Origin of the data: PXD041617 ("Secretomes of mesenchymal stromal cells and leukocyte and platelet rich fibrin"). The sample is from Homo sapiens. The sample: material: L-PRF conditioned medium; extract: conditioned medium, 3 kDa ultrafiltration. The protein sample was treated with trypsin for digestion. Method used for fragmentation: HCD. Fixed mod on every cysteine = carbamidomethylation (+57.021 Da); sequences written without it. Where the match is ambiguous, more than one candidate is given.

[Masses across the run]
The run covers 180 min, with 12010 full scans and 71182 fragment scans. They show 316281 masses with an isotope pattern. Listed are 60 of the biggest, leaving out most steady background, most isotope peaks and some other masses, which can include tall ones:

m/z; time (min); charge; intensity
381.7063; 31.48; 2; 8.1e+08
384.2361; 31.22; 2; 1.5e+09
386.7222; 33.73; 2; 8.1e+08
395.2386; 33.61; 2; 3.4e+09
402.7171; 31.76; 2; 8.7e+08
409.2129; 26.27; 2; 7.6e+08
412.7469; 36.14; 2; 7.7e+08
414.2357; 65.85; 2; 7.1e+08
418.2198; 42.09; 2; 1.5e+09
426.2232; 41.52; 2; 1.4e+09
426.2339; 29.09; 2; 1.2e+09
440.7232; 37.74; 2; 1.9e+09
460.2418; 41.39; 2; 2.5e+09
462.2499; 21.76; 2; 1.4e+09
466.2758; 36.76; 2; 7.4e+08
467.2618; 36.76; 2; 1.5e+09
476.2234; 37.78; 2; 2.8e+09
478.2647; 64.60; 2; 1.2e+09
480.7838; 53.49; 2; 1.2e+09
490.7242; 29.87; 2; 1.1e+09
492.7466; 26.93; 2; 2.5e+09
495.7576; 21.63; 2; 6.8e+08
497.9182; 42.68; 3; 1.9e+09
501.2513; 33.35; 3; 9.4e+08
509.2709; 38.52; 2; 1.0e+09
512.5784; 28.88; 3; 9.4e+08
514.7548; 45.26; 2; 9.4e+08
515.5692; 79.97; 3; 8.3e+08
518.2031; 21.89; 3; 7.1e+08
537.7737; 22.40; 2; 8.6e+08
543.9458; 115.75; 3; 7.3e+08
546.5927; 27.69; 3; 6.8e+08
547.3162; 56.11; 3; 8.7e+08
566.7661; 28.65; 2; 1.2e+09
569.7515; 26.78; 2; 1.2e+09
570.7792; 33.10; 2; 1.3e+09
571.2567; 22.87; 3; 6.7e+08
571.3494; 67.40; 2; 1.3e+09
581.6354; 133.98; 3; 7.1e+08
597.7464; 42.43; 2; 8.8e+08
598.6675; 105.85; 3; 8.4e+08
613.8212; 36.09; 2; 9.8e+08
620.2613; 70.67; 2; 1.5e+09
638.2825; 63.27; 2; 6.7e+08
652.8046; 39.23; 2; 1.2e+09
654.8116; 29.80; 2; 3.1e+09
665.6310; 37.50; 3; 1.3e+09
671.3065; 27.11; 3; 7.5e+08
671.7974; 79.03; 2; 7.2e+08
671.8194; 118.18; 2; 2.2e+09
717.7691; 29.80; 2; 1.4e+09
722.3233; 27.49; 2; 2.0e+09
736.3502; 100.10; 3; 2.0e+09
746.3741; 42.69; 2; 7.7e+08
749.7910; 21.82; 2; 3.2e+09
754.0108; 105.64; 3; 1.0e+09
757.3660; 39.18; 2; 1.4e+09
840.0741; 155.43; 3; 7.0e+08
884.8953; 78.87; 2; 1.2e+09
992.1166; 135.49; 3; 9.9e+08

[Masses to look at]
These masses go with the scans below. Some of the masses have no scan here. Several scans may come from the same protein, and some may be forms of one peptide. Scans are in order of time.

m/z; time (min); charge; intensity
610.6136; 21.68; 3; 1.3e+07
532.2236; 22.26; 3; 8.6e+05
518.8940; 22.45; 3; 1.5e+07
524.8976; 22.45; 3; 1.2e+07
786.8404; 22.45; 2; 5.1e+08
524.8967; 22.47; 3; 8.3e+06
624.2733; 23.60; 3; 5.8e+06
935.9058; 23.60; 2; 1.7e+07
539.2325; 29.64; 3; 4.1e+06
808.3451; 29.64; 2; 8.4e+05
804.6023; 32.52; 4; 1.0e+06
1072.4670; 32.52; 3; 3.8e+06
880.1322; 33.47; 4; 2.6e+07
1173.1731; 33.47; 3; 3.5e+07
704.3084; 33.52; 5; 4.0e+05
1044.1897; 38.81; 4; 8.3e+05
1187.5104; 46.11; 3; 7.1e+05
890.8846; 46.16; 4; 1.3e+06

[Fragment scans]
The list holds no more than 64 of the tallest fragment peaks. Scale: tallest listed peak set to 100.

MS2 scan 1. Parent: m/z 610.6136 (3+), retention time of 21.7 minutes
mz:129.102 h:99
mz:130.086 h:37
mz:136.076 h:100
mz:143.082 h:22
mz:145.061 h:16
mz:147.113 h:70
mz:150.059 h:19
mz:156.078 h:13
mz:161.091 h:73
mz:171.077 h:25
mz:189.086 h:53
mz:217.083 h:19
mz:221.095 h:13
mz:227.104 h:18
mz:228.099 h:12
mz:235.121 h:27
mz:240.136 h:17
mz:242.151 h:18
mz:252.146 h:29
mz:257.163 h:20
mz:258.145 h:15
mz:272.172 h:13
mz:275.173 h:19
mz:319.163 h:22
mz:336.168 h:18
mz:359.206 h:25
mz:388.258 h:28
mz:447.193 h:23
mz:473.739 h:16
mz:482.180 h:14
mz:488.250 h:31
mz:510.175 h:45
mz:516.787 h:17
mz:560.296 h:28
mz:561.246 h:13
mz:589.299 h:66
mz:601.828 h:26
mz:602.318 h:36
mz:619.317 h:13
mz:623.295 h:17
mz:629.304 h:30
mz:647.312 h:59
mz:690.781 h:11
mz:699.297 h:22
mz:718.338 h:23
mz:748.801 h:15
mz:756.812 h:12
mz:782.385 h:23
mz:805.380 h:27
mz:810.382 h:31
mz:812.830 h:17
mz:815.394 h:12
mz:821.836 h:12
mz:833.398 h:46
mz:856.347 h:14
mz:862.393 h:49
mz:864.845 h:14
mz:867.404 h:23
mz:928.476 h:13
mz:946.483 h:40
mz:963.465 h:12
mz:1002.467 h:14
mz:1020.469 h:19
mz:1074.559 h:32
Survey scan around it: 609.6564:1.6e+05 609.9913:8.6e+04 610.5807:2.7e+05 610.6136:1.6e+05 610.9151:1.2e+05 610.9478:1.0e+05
ID: TRGGSTSYGTGSETESPR - high
From: Fibrinogen alpha chain (FGA, P02671)
Peak labels:
| m/z | ion |
|---|---|
| 136.076 | imm(Y) |
| 272.172 | y2 |
| 359.206 | y3 |
| 488.250 | y4 |
| 589.299 | y5 |
| 619.317 | a7 |
| 629.304 | b7-18 |
| 647.312 | b7 |
| 718.338 | y6 |
| 782.385 | a8 |
| 805.380 | y7 |
| 810.382 | b8 |
| 862.393 | y8 |
| 867.404 | b9 |
| 1002.467 | y10-18 |
| 1020.469 | y10 |

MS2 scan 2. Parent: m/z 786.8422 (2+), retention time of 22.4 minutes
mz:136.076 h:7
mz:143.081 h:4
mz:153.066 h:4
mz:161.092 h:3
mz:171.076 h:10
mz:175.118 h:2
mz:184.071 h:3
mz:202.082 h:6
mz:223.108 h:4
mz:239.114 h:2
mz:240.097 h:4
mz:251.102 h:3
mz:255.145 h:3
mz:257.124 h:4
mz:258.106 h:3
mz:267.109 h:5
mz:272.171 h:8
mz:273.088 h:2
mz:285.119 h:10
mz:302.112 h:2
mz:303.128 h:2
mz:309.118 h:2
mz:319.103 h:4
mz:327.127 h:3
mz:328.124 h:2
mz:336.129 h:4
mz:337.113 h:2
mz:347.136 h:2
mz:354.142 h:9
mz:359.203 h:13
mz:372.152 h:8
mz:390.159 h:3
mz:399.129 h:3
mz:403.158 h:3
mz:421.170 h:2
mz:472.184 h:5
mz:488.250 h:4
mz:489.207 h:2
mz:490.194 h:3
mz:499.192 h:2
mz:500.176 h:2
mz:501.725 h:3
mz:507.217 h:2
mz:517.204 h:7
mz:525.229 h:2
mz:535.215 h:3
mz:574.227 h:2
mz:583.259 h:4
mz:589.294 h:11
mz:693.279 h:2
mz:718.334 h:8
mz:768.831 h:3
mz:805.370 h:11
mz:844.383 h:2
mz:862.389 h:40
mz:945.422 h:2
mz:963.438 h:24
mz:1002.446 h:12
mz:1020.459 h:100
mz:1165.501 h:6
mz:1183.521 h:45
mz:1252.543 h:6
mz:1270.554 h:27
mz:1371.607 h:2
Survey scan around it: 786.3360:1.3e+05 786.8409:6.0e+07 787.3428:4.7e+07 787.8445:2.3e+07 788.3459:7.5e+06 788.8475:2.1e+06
Compared with scan 1, the neutral mass is about 257.15 Da lighter. The peaks in common include scan 1's y2, y3, y4, y5, y6, y7, y8 and y10. Shifted by that mass: that scan's b7 to 390.159 (b5 here).
ID: GGSTSYGTGSETESPR - high
From: Fibrinogen alpha chain (FGA, P02671)
Peak labels:
| m/z | ion |
|---|---|
| 136.076 | imm(Y) |
| 175.118 | y1 |
| 184.071 | b3-18 |
| 202.082 | b3 |
| 223.108 | SY-28 internal |
| 251.102 | SY internal |
| 255.145 | y2-17 |
| 272.171 | y2 |
| 285.119 | b4-18 |
| 303.128 | b4 |
| 359.203 | y3 |
| 372.152 | b5-18 |
| 390.159 | b5 |
| 488.250 | y4 |
| 501.725 | y10-18(2+) |
| 535.215 | b6-18 |
| 583.259 | y11-18(2+) |
| 589.294 | y5 |
| 693.279 | b8-18 |
| 718.334 | y6 |
| 805.370 | y7 |
| 844.383 | y8-18 |
| 862.389 | y8 |
| 945.422 | y9-18 |
| 963.438 | y9 |
| 1002.446 | y10-18 |
| 1020.459 | y10 |
| 1165.501 | y11-18 |
| 1183.521 | y11 |
| 1252.543 | y12-18 |
| 1270.554 | y12 |
| 1371.607 | y13 |

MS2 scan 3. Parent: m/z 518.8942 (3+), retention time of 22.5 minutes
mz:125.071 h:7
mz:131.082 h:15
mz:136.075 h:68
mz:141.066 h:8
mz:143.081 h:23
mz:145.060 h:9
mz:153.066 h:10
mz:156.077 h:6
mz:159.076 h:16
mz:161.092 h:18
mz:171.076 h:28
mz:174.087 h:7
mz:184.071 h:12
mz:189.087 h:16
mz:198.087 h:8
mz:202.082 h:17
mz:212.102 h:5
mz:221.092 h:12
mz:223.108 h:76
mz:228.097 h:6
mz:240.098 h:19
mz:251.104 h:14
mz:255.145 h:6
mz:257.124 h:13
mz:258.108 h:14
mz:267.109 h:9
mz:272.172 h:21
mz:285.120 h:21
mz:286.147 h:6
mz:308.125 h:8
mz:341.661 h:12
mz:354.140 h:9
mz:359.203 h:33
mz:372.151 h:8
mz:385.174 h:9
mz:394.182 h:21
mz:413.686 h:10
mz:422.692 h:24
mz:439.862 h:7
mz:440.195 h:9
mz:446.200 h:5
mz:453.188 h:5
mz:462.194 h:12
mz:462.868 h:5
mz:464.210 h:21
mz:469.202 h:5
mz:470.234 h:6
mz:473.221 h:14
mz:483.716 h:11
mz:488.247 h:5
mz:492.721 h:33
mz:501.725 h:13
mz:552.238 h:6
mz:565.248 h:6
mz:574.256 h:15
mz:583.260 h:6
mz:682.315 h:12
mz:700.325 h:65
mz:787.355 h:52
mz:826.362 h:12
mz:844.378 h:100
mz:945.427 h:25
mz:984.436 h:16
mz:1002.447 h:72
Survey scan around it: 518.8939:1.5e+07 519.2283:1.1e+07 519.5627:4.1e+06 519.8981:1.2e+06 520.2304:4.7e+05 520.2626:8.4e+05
Compared with scan 2, the neutral mass is about 18.01 Da lighter. The peaks in common include scan 2's b3, y2, y3 and y4. Shifted by that mass: scan 2's y6 to 700.325, y7 to 787.355, y8 to 844.378, y9 to 945.427, y10 to 1002.447.
ID: GGSTSYGTGSET[Dehydrated]ESPR - medium or GGSTSYGTGSE[Dehydrated]TESPR - very low
The peaks do not settle the modification site.
From: Fibrinogen alpha chain (FGA, P02671)
Peak labels (top candidate):
| m/z | ion |
|---|---|
| 131.082 | GT-28 internal |
| 136.075 | imm(Y) |
| 141.066 | GT-18 internal |
| 145.060 | GS internal |
| 159.076 | GT internal |
| 161.092 | ST-28 internal |
| 171.076 | ST-18 internal |
| 174.087 | a3 |
| 184.071 | b3-18 |
| 189.087 | ST internal |
| 202.082 | b3 |
| 221.092 | YG internal |
| 223.108 | SY-28 internal |
| 251.104 | SY internal |
| 255.145 | y2-17 |
| 272.172 | y2 |
| 285.120 | b4-18 |
| 286.147 | y5(2+) |
| 308.125 | SYG internal |
| 341.661 | y6-18(2+) |
| 359.203 | y3 |
| 372.151 | b5-18 |
| 385.174 | y7-18(2+) |
| 394.182 | y7(2+) |
| 413.686 | y8-18(2+) |
| 422.692 | y8(2+) |
| 464.210 | y9-18(2+) |
| 470.234 | y4-18 |
| 473.221 | y9(2+) |
| 488.247 | y4 |
| 492.721 | y10-18(2+) |
| 501.725 | y10(2+) |
| 574.256 | y11-18(2+) |
| 583.260 | y11(2+) |
| 682.315 | y6-18 |
| 700.325 | y6 |
| 787.355 | y7 |
| 826.362 | y8-18 |
| 844.378 | y8 |
| 945.427 | y9 |
| 984.436 | y10-18 |
| 1002.447 | y10 |

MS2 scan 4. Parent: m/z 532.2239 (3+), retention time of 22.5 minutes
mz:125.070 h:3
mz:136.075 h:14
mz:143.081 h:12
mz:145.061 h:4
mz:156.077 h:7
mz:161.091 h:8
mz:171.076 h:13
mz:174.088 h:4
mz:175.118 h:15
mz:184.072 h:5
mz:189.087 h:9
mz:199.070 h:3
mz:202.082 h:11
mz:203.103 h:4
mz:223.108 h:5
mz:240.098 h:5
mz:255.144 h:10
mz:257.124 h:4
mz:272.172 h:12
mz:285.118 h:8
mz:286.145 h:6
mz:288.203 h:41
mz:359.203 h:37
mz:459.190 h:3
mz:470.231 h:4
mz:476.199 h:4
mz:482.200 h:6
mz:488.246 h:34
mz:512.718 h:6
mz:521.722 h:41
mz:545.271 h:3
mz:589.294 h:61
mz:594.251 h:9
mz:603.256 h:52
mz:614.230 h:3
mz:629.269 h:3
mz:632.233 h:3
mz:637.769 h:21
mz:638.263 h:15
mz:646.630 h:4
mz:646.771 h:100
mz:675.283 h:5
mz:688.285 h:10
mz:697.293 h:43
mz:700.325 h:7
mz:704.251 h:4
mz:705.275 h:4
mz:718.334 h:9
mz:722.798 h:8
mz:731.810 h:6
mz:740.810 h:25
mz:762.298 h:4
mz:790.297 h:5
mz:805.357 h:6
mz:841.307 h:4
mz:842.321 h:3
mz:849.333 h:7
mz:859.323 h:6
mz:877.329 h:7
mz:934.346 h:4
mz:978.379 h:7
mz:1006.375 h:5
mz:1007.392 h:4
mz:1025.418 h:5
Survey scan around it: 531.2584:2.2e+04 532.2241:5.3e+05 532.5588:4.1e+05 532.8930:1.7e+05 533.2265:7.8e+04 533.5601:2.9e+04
ID: no confident match

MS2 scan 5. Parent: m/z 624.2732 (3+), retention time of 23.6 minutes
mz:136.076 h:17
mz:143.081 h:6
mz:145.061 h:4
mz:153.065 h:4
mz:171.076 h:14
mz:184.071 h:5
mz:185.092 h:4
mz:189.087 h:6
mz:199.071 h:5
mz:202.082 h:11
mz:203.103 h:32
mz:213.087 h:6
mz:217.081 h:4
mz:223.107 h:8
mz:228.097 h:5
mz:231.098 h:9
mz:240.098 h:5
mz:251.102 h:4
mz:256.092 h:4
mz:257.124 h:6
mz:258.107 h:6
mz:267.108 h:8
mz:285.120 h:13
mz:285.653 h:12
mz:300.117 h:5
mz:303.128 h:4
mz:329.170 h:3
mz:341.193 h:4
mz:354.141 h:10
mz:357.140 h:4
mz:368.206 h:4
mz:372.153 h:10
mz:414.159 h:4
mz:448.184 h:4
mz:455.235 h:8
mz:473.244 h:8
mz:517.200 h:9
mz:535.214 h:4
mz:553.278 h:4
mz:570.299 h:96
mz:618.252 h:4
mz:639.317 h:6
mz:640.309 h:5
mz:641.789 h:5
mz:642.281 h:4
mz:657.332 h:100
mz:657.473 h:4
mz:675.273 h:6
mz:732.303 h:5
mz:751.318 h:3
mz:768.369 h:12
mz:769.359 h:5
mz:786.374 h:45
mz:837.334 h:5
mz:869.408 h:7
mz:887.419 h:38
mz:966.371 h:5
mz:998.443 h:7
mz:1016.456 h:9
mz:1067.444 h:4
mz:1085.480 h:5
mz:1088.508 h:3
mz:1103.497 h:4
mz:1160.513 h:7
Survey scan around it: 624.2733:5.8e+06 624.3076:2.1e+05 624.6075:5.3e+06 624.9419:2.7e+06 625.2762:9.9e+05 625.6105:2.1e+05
Relative to scan 2, the neutral mass is about 298.13 Da heavier. The peaks in common include that scan's b3 and b4. Moved by the same mass: scan 2's y1 to 473.244 (y4 here), y2 to 570.299 (y5 here), y3 to 657.332 (y6 here), y4 to 786.374 (y7 here), y5 to 887.419 (y8 here).
ID: GGSTSYGTGSETESPRNPS - high
From: Fibrinogen alpha chain (FGA, P02671)
Peak labels:
| m/z | ion |
|---|---|
| 136.076 | imm(Y) |
| 145.061 | GS internal |
| 171.076 | ST-18 internal |
| 184.071 | b3-18 |
| 185.092 | y2-18 |
| 189.087 | ST internal |
| 199.071 | SE-18 internal |
| 202.082 | b3 |
| 203.103 | y2 |
| 213.087 | ET-18 internal |
| 217.081 | SE internal |
| 223.107 | SY-28 internal |
| 231.098 | ET internal |
| 251.102 | SY internal |
| 285.120 | b4-18 |
| 285.653 | y5(2+) |
| 300.117 | y3-17 |
| 303.128 | b4 |
| 329.170 | y6(2+) |
| 341.193 | SPR internal |
| 368.206 | PRN internal |
| 372.153 | b5-18 |
| 455.235 | y4-18 |
| 473.244 | y4 |
| 535.214 | b6-18 |
| 553.278 | y5-17 |
| 570.299 | y5 |
| 639.317 | y6-18 |
| 640.309 | y6-17 |
| 657.332 | y6 |
| 768.369 | y7-18 |
| 786.374 | y7 |
| 837.334 | b10-18 |
| 869.408 | y8-18 |
| 887.419 | y8 |
| 966.371 | b11-18 |
| 1016.456 | y9 |
| 1085.480 | y10-18 |
| 1103.497 | y10 |
| 1160.513 | y11 |

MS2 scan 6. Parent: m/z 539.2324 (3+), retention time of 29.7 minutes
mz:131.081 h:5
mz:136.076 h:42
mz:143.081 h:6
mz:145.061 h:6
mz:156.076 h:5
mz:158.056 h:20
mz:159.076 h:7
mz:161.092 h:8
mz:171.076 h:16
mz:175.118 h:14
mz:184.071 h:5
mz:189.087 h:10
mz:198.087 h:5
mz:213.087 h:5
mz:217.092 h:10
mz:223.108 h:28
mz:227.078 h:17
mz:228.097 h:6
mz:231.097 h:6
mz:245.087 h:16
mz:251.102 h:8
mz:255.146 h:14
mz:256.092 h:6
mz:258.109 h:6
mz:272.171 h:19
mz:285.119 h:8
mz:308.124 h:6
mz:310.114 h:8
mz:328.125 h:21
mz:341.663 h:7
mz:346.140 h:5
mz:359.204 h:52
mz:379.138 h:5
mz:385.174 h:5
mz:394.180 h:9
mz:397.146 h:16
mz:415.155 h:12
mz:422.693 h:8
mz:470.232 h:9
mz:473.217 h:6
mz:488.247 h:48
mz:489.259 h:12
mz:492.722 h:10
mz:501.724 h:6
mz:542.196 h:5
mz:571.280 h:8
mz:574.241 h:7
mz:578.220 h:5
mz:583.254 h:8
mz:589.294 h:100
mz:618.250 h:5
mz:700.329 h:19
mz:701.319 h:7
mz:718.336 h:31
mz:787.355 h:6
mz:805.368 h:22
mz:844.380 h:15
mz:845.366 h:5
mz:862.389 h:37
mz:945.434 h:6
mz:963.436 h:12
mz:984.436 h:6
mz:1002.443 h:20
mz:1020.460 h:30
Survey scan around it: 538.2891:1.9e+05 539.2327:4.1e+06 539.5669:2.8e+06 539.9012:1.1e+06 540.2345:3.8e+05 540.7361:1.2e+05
Relative to scan 2, this peptide measures about 43.01 Da heavier. The peaks in common include that scan's y3, y4, y5, y6, y7, y8, y9 and y10. Shifted by that mass: scan 2's b3 to 245.087, b4 to 346.140.
ID: [Carbamyl]-GGSTSYGTGSETESPR - fairly high
From: Fibrinogen alpha chain (FGA, P02671)
Peak labels:
| m/z | ion |
|---|---|
| 131.081 | GT-28 internal |
| 136.076 | imm(Y) |
| 145.061 | GS internal |
| 158.056 | b2 |
| 159.076 | GT internal |
| 161.092 | ST-28 internal |
| 171.076 | ST-18 internal |
| 175.118 | y1 |
| 189.087 | ST internal |
| 213.087 | ET-18 internal |
| 217.092 | a3 |
| 223.108 | SY-28 internal |
| 227.078 | b3-18 |
| 231.097 | ET internal |
| 245.087 | b3 |
| 251.102 | SY internal |
| 255.146 | y2-17 |
| 272.171 | y2 |
| 308.124 | SYG internal |
| 328.125 | b4-18 |
| 346.140 | b4 |
| 359.204 | y3 |
| 394.180 | y7-18(2+) |
| 415.155 | b5-18 |
| 422.693 | y8-18(2+) |
| 470.232 | y4-18 |
| 473.217 | y9-18(2+) |
| 488.247 | y4 |
| 501.724 | y10-18(2+) |
| 571.280 | y5-18 |
| 578.220 | b6-18 |
| 583.254 | y11-18(2+) |
| 589.294 | y5 |
| 700.329 | y6-18 |
| 718.336 | y6 |
| 787.355 | y7-18 |
| 805.368 | y7 |
| 844.380 | y8-18 |
| 845.366 | y8-17 |
| 862.389 | y8 |
| 945.434 | y9-18 |
| 963.436 | y9 |
| 1002.443 | y10-18 |
| 1020.460 | y10 |

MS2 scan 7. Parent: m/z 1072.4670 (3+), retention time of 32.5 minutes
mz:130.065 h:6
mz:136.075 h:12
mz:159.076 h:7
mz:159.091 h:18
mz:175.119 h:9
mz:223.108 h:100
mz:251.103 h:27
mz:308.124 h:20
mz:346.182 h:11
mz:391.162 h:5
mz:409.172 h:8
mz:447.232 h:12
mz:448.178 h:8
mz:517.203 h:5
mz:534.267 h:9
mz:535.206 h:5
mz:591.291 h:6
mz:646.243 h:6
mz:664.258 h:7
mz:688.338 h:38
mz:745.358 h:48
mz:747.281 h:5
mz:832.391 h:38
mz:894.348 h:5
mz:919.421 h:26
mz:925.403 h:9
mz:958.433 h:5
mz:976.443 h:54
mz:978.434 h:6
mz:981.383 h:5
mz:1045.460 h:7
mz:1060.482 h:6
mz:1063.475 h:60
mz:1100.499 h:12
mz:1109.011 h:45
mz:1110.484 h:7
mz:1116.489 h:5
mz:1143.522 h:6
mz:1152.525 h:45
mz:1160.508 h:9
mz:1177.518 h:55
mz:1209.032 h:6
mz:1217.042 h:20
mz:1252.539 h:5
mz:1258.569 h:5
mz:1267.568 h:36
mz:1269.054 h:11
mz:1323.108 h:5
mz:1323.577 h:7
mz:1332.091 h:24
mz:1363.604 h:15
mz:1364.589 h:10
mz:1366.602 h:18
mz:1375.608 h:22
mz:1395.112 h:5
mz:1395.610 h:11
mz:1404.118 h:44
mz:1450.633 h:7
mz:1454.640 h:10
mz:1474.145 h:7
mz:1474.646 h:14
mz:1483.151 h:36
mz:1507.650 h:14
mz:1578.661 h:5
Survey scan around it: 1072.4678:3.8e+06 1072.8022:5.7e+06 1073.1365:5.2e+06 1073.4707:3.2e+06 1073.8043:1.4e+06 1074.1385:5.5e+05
ID: SYGTGSETESPRNPSSAGSWNSGSSGPGSTGNR - high
From: Fibrinogen alpha chain (FGA, P02671)
Peak labels:
| m/z | ion |
|---|---|
| 136.075 | imm(Y) |
| 159.076 | GT internal |
| 159.091 | imm(W) |
| 175.119 | y1 |
| 223.108 | a2 |
| 251.103 | b2 |
| 308.124 | b3 |
| 346.182 | y3 |
| 391.162 | b4-18 |
| 409.172 | b4 |
| 447.232 | y4 |
| 448.178 | b5-18 |
| 534.267 | y5 |
| 591.291 | y6 |
| 664.258 | b7-18 |
| 688.338 | y7 |
| 745.358 | y8 |
| 832.391 | y9 |
| 894.348 | b9-18 |
| 919.421 | y10 |
| 925.403 | y20(2+) |
| 958.433 | y11-18 |
| 976.443 | y11 |
| 981.383 | b10-18 |
| 1045.460 | y12-18 |
| 1060.482 | y22(2+) |
| 1063.475 | y12 |
| 1100.499 | y23-17(2+) |
| 1109.011 | y23(2+) |
| 1143.522 | y24-18(2+) |
| 1152.525 | y24(2+) |
| 1160.508 | y13-17 |
| 1177.518 | y13 |
| 1217.042 | y25(2+) |
| 1252.539 | b12 |
| 1258.569 | y26-18(2+) |
| 1267.568 | y26(2+) |
| 1323.577 | y27-17(2+) |
| 1332.091 | y27(2+) |
| 1363.604 | y14 |
| 1366.602 | b13 |
| 1375.608 | y28(2+) |
| 1395.112 | y29-18(2+) |
| 1395.610 | y29-17(2+) |
| 1404.118 | y29(2+) |
| 1450.633 | y15 |
| 1454.640 | y30(2+) |
| 1474.145 | y31-18(2+) |
| 1474.646 | y31-17(2+) |
| 1483.151 | y31(2+) |
| 1507.650 | y16 |

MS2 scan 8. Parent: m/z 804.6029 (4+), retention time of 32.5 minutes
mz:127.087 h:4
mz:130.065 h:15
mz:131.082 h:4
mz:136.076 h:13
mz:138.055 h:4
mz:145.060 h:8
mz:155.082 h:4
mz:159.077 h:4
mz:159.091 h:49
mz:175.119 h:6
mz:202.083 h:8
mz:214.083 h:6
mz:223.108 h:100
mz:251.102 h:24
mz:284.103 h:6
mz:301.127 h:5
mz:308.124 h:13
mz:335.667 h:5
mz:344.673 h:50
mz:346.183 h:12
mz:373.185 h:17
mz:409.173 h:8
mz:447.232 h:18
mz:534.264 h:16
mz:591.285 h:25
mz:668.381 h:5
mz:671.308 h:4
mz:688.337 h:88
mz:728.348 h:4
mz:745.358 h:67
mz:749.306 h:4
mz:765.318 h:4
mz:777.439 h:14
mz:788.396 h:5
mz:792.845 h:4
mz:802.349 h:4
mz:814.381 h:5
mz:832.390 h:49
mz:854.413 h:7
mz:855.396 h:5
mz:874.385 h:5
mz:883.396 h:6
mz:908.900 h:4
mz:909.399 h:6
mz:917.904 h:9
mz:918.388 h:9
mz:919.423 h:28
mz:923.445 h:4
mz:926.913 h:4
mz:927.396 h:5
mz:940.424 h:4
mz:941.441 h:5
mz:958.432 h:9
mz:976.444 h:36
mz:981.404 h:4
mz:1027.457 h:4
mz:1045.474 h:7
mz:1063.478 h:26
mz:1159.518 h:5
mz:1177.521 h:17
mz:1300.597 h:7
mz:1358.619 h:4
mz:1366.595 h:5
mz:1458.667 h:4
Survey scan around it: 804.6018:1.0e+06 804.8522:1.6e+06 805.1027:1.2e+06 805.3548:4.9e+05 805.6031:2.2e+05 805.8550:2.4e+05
Same neutral mass as scan 7, in a different charge state and at about the same time. The peaks in common include scan 7's y6, y7, y8, y9, y10, y11, y12 and y13.
ID: SYGTGSETESPRNPSSAGSWNSGSSGPGSTGNR - high
From: Fibrinogen alpha chain (FGA, P02671)
Peak labels:
| m/z | ion |
|---|---|
| 127.087 | GP-28 internal |
| 131.082 | GT-28 internal |
| 136.076 | imm(Y) |
| 145.060 | GS internal |
| 155.082 | GP internal |
| 159.077 | GT internal |
| 159.091 | imm(W) |
| 175.119 | y1 |
| 202.083 | NS internal |
| 223.108 | a2 |
| 251.102 | b2 |
| 301.127 | WN internal |
| 308.124 | b3 |
| 335.667 | y7-18(2+) |
| 344.673 | y7(2+) |
| 346.183 | y3 |
| 373.185 | y8(2+) |
| 409.173 | b4 |
| 447.232 | y4 |
| 534.264 | y5 |
| 591.285 | y6 |
| 671.308 | y7-17 |
| 688.337 | y7 |
| 745.358 | y8 |
| 814.381 | y9-18 |
| 832.390 | y9 |
| 874.385 | b18-18(2+) |
| 917.904 | b19-18(2+) |
| 918.388 | b19-17(2+) |
| 919.423 | y10 |
| 958.432 | y11-18 |
| 976.444 | y11 |
| 1045.474 | y12-18 |
| 1063.478 | y12 |
| 1159.518 | y13-18 |
| 1177.521 | y13 |
| 1366.595 | b13 |

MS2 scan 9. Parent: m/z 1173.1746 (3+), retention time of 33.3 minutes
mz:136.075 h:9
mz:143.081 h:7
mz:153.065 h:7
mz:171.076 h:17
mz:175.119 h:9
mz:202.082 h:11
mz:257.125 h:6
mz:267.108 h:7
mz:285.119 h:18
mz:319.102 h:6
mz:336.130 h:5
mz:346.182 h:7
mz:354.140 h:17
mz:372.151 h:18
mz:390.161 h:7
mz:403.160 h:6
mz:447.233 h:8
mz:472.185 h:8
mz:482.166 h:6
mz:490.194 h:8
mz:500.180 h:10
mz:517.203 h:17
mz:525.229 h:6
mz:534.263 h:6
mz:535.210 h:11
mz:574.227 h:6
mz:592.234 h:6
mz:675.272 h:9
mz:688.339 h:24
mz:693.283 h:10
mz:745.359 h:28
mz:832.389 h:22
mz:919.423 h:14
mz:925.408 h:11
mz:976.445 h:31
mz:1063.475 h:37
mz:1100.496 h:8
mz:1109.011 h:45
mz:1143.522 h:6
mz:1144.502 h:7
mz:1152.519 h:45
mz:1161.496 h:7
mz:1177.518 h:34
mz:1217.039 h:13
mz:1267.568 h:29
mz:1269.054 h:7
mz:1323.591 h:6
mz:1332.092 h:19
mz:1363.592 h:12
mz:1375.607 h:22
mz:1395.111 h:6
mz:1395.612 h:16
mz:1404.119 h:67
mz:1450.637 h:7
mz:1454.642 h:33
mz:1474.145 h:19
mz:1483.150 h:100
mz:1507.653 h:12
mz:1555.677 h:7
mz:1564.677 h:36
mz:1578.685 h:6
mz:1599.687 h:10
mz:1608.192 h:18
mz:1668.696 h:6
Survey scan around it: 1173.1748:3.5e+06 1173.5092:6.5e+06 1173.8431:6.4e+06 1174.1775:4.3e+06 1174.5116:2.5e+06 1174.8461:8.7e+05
Against scan 8, the neutral mass is about 302.12 Da heavier. The peaks in common include that scan's y5, y7, y8, y9, y10, y11, y12 and y13. Shifted by that mass: scan 8's b13 to 1668.696 (b17 here).
ID: GGSTSYGTGSETESPRNPSSAGSWNSGSSGPGSTGNR - high
From: Fibrinogen alpha chain (FGA, P02671)
Peak labels:
| m/z | ion |
|---|---|
| 136.075 | imm(Y) |
| 175.119 | y1 |
| 202.082 | b3 |
| 285.119 | b4-18 |
| 346.182 | y3 |
| 372.151 | b5-18 |
| 390.161 | b5 |
| 447.233 | y4 |
| 534.263 | y5 |
| 535.210 | b6-18 |
| 592.234 | b7-18 |
| 688.339 | y7 |
| 693.283 | b8-18 |
| 745.359 | y8 |
| 832.389 | y9 |
| 919.423 | y10 |
| 925.408 | y20(2+) |
| 976.445 | y11 |
| 1063.475 | y12 |
| 1100.496 | y23-17(2+) |
| 1109.011 | y23(2+) |
| 1143.522 | y24-18(2+) |
| 1152.519 | y24(2+) |
| 1177.518 | y13 |
| 1217.039 | y25(2+) |
| 1267.568 | y26(2+) |
| 1323.591 | y27-17(2+) |
| 1332.092 | y27(2+) |
| 1363.592 | y14 |
| 1375.607 | y28(2+) |
| 1395.111 | y29-18(2+) |
| 1395.612 | y29-17(2+) |
| 1404.119 | y29(2+) |
| 1450.637 | y15 |
| 1454.642 | y30(2+) |
| 1474.145 | y31-18(2+) |
| 1483.150 | y31(2+) |
| 1507.653 | y16 |
| 1555.677 | y32-18(2+) |
| 1564.677 | y32(2+) |
| 1578.685 | y17 |
| 1599.687 | y33-17(2+) |
| 1608.192 | y33(2+) |
| 1668.696 | b17 |

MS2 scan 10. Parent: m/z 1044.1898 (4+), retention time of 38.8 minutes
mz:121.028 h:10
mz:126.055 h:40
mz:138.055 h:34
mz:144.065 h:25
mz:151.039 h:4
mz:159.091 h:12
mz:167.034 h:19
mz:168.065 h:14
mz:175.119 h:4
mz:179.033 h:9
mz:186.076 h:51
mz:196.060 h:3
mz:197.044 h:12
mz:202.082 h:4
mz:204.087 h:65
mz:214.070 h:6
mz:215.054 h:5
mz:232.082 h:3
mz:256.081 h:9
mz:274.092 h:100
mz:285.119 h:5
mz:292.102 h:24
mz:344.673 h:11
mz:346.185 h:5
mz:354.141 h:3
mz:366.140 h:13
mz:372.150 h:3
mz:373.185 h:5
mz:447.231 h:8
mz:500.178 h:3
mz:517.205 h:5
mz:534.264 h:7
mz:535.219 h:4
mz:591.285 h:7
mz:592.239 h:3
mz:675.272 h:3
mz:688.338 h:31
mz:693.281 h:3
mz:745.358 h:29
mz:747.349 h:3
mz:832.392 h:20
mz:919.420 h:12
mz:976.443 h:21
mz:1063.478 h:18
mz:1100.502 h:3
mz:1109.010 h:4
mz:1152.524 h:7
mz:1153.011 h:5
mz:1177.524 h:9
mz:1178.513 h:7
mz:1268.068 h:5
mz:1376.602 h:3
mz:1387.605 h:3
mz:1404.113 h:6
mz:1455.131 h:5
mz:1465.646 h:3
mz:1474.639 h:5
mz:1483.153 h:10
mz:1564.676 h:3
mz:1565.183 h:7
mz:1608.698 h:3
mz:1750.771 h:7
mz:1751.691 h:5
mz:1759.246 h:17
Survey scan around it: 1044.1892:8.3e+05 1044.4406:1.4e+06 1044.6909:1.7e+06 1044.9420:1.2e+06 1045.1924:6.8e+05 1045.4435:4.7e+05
ID: GGSTSYGTGSETESPRNPSSAGSWNSGSSGPGSTGNR with O-linked sugar of composition HexNAc1Hex1NeuAc1 (+656.228 Da) (unlocalised) - fairly high
From: Fibrinogen alpha chain (FGA, P02671)
Peak labels:
| m/z | ion |
|---|---|
| 138.055 | HexNAc fragment oxonium |
| 144.065 | HexNAc fragment oxonium |
| 159.091 | imm(W) |
| 168.065 | HexNAc-2H2O oxonium |
| 175.119 | y1 |
| 186.076 | HexNAc-H2O oxonium |
| 202.082 | b3 |
| 204.087 | HexNAc oxonium |
| 274.092 | NeuAc-H2O oxonium |
| 285.119 | b4-18 |
| 292.102 | NeuAc oxonium |
| 344.673 | y7(2+) |
| 346.185 | y3 |
| 366.140 | HexHexNAc oxonium |
| 372.150 | b5-18 |
| 373.185 | y8(2+) |
| 447.231 | y4 |
| 534.264 | y5 |
| 535.219 | b6-18 |
| 591.285 | y6 |
| 592.239 | b7-18 |
| 688.338 | y7 |
| 693.281 | b8-18 |
| 745.358 | y8 |
| 832.392 | y9 |
| 919.420 | y10 |
| 976.443 | y11 |
| 1063.478 | y12 |
| 1100.502 | y23-17(2+) |
| 1109.010 | y23(2+) |
| 1152.524 | y24(2+) |
| 1177.524 | y13 |
| 1404.113 | y29(2+) |
| 1474.639 | y31-17(2+) |
| 1483.153 | y31(2+) |
| 1564.676 | y32(2+) |
| 1565.183 | y32(2+) isotope |
| 1759.246 | Y0(2+) |

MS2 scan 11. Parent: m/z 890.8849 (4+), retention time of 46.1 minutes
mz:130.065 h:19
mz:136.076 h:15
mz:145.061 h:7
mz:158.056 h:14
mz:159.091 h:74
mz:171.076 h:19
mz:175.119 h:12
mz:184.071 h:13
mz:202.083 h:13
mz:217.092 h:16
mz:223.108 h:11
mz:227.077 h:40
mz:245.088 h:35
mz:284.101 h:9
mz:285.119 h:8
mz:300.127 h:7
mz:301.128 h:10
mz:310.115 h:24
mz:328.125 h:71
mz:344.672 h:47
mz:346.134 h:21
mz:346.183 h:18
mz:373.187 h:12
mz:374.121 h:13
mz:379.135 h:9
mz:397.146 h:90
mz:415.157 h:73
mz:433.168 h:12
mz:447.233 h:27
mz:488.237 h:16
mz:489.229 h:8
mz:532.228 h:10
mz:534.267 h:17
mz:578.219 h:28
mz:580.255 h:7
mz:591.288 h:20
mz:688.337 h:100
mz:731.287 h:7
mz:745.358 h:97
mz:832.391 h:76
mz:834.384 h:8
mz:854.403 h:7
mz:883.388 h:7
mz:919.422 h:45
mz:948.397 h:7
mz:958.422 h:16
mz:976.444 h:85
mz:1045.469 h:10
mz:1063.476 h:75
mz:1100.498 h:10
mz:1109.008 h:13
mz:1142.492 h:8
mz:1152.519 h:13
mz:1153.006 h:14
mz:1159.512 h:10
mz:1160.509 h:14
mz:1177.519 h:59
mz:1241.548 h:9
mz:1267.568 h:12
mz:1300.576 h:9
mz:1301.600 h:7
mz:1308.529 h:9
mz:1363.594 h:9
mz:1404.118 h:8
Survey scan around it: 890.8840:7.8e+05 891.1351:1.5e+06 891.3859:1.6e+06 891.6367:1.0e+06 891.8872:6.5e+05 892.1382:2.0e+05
Compared with scan 9, this peptide measures about 43.01 Da heavier. The peaks in common include that scan's y11, y12, y13, y14, y23(2+), y24(2+), y26(2+) and y29(2+). Shifted by that mass: that scan's b3 to 245.088, b5 to 433.168.
ID: [Carbamyl]-GGSTSYGTGSETESPRNPSSAGSWNSGSSGPGSTGNR - fairly high
From: Fibrinogen alpha chain (FGA, P02671)
Peak labels:
| m/z | ion |
|---|---|
| 136.076 | imm(Y) |
| 145.061 | GS internal |
| 158.056 | b2 |
| 159.091 | imm(W) |
| 175.119 | y1 |
| 184.071 | NS-18 internal |
| 202.083 | NS internal |
| 217.092 | a3 |
| 227.077 | b3-18 |
| 245.088 | b3 |
| 301.128 | WN internal |
| 328.125 | b4-18 |
| 344.672 | y7(2+) |
| 346.134 | b4 |
| 346.183 | y3 |
| 373.187 | y8(2+) |
| 415.157 | b5-18 |
| 433.168 | b5 |
| 447.233 | y4 |
| 534.267 | y5 |
| 578.219 | b6-18 |
| 580.255 | y13-18(2+) |
| 591.288 | y6 |
| 688.337 | y7 |
| 745.358 | y8 |
| 832.391 | y9 |
| 919.422 | y10 |
| 948.397 | b19(2+) |
| 976.444 | y11 |
| 1045.469 | y12-18 |
| 1063.476 | y12 |
| 1100.498 | y23-17(2+) |
| 1109.008 | y23(2+) |
| 1152.519 | y24(2+) |
| 1159.512 | y13-18 |
| 1160.509 | y13-18 isotope |
| 1177.519 | y13 |
| 1267.568 | y26(2+) |
| 1363.594 | y14 |
| 1404.118 | y29(2+) |

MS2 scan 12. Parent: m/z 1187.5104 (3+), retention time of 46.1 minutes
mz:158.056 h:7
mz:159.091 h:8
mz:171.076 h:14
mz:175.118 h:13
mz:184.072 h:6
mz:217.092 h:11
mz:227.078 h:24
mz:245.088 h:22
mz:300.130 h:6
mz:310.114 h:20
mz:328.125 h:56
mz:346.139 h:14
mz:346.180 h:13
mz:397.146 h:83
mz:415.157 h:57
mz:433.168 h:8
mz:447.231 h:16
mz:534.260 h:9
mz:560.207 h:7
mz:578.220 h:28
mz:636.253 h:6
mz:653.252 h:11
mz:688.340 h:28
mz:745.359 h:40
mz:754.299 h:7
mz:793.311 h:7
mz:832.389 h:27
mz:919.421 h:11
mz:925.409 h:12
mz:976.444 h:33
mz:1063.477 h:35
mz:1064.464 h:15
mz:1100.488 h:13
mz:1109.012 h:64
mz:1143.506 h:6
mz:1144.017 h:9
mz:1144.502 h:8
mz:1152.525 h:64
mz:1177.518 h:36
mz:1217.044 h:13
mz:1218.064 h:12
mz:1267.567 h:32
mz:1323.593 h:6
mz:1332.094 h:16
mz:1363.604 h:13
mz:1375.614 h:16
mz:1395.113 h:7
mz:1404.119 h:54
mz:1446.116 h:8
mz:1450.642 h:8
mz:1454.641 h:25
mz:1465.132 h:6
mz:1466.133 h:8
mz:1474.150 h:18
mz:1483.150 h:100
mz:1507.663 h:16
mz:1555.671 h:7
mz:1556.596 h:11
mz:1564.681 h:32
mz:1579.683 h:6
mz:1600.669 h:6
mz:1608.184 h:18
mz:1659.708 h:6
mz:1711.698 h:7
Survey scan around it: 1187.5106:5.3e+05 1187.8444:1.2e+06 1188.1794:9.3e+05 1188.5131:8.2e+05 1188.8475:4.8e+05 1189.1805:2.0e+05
Same neutral mass as scan 11, at another charge and at about the same time. The peaks in common include scan 11's y11, y12, y13, y14, y23(2+), y24(2+), y26(2+) and y29(2+).
ID: [Carbamyl]-GGSTSYGTGSETESPRNPSSAGSWNSGSSGPGSTGNR - fairly high
From: Fibrinogen alpha chain (FGA, P02671)
Peak labels:
| m/z | ion |
|---|---|
| 158.056 | b2 |
| 159.091 | imm(W) |
| 175.118 | y1 |
| 217.092 | a3 |
| 227.078 | b3-18 |
| 245.088 | b3 |
| 328.125 | b4-18 |
| 346.139 | b4 |
| 346.180 | y3 |
| 415.157 | b5-18 |
| 433.168 | b5 |
| 447.231 | y4 |
| 534.260 | y5 |
| 578.220 | b6-18 |
| 653.252 | b7 |
| 688.340 | y7 |
| 745.359 | y8 |
| 754.299 | b8 |
| 793.311 | b9-18 |
| 832.389 | y9 |
| 919.421 | y10 |
| 925.409 | y20(2+) |
| 976.444 | y11 |
| 1063.477 | y12 |
| 1100.488 | y23-17(2+) |
| 1109.012 | y23(2+) |
| 1143.506 | y24-18(2+) |
| 1144.017 | y24-17(2+) |
| 1152.525 | y24(2+) |
| 1177.518 | y13 |
| 1217.044 | y25(2+) |
| 1267.567 | y26(2+) |
| 1323.593 | y27-17(2+) |
| 1332.094 | y27(2+) |
| 1363.604 | y14 |
| 1375.614 | y28(2+) |
| 1395.113 | y29-18(2+) |
| 1404.119 | y29(2+) |
| 1446.116 | y30-17(2+) |
| 1450.642 | y15 |
| 1454.641 | y30(2+) |
| 1474.150 | y31-18(2+) |
| 1483.150 | y31(2+) |
| 1507.663 | y16 |
| 1555.671 | y32-18(2+) |
| 1564.681 | y32(2+) |
| 1579.683 | b16-18 |
| 1608.184 | b34(2+) |
| 1711.698 | b17 |

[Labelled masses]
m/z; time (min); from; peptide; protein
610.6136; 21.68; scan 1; TRGGSTSYGTGSETESPR; FGA
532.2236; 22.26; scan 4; unassigned; -
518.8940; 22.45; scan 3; GGSTSYGTGSET[Dehydrated]ESPR (site uncertain); FGA
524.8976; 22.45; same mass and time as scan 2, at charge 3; GGSTSYGTGSETESPR; FGA
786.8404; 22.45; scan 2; GGSTSYGTGSETESPR; FGA
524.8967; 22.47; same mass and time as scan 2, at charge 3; GGSTSYGTGSETESPR; FGA
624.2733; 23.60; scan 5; GGSTSYGTGSETESPRNPS; FGA
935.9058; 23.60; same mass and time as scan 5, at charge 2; GGSTSYGTGSETESPRNPS; FGA
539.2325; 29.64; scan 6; [Carbamyl]-GGSTSYGTGSETESPR; FGA
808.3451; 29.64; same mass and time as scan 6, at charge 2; [Carbamyl]-GGSTSYGTGSETESPR; FGA
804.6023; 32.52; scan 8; SYGTGSETESPRNPSSAGSWNSGSSGPGSTGNR; FGA
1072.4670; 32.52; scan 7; SYGTGSETESPRNPSSAGSWNSGSSGPGSTGNR; FGA
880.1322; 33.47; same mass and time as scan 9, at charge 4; GGSTSYGTGSETESPRNPSSAGSWNSGSSGPGSTGNR; FGA
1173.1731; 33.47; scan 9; GGSTSYGTGSETESPRNPSSAGSWNSGSSGPGSTGNR; FGA
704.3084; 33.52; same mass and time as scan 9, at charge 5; GGSTSYGTGSETESPRNPSSAGSWNSGSSGPGSTGNR; FGA
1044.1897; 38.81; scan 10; GGSTSYGTGSETESPRNPSSAGSWNSGSSGPGSTGNR + O-linked sugar of composition HexNAc1Hex1NeuAc1 (+656.228 Da) (site open); FGA
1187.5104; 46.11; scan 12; [Carbamyl]-GGSTSYGTGSETESPRNPSSAGSWNSGSSGPGSTGNR; FGA
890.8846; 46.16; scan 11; [Carbamyl]-GGSTSYGTGSETESPRNPSSAGSWNSGSSGPGSTGNR; FGA

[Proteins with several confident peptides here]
- Scans 1, 2, 3, 5, 6, 7, 8, 9, 10, 11 and 12: 5 peptides of Fibrinogen alpha chain (FGA, P02671). These scans cover residues 270-308 of its 866 residues.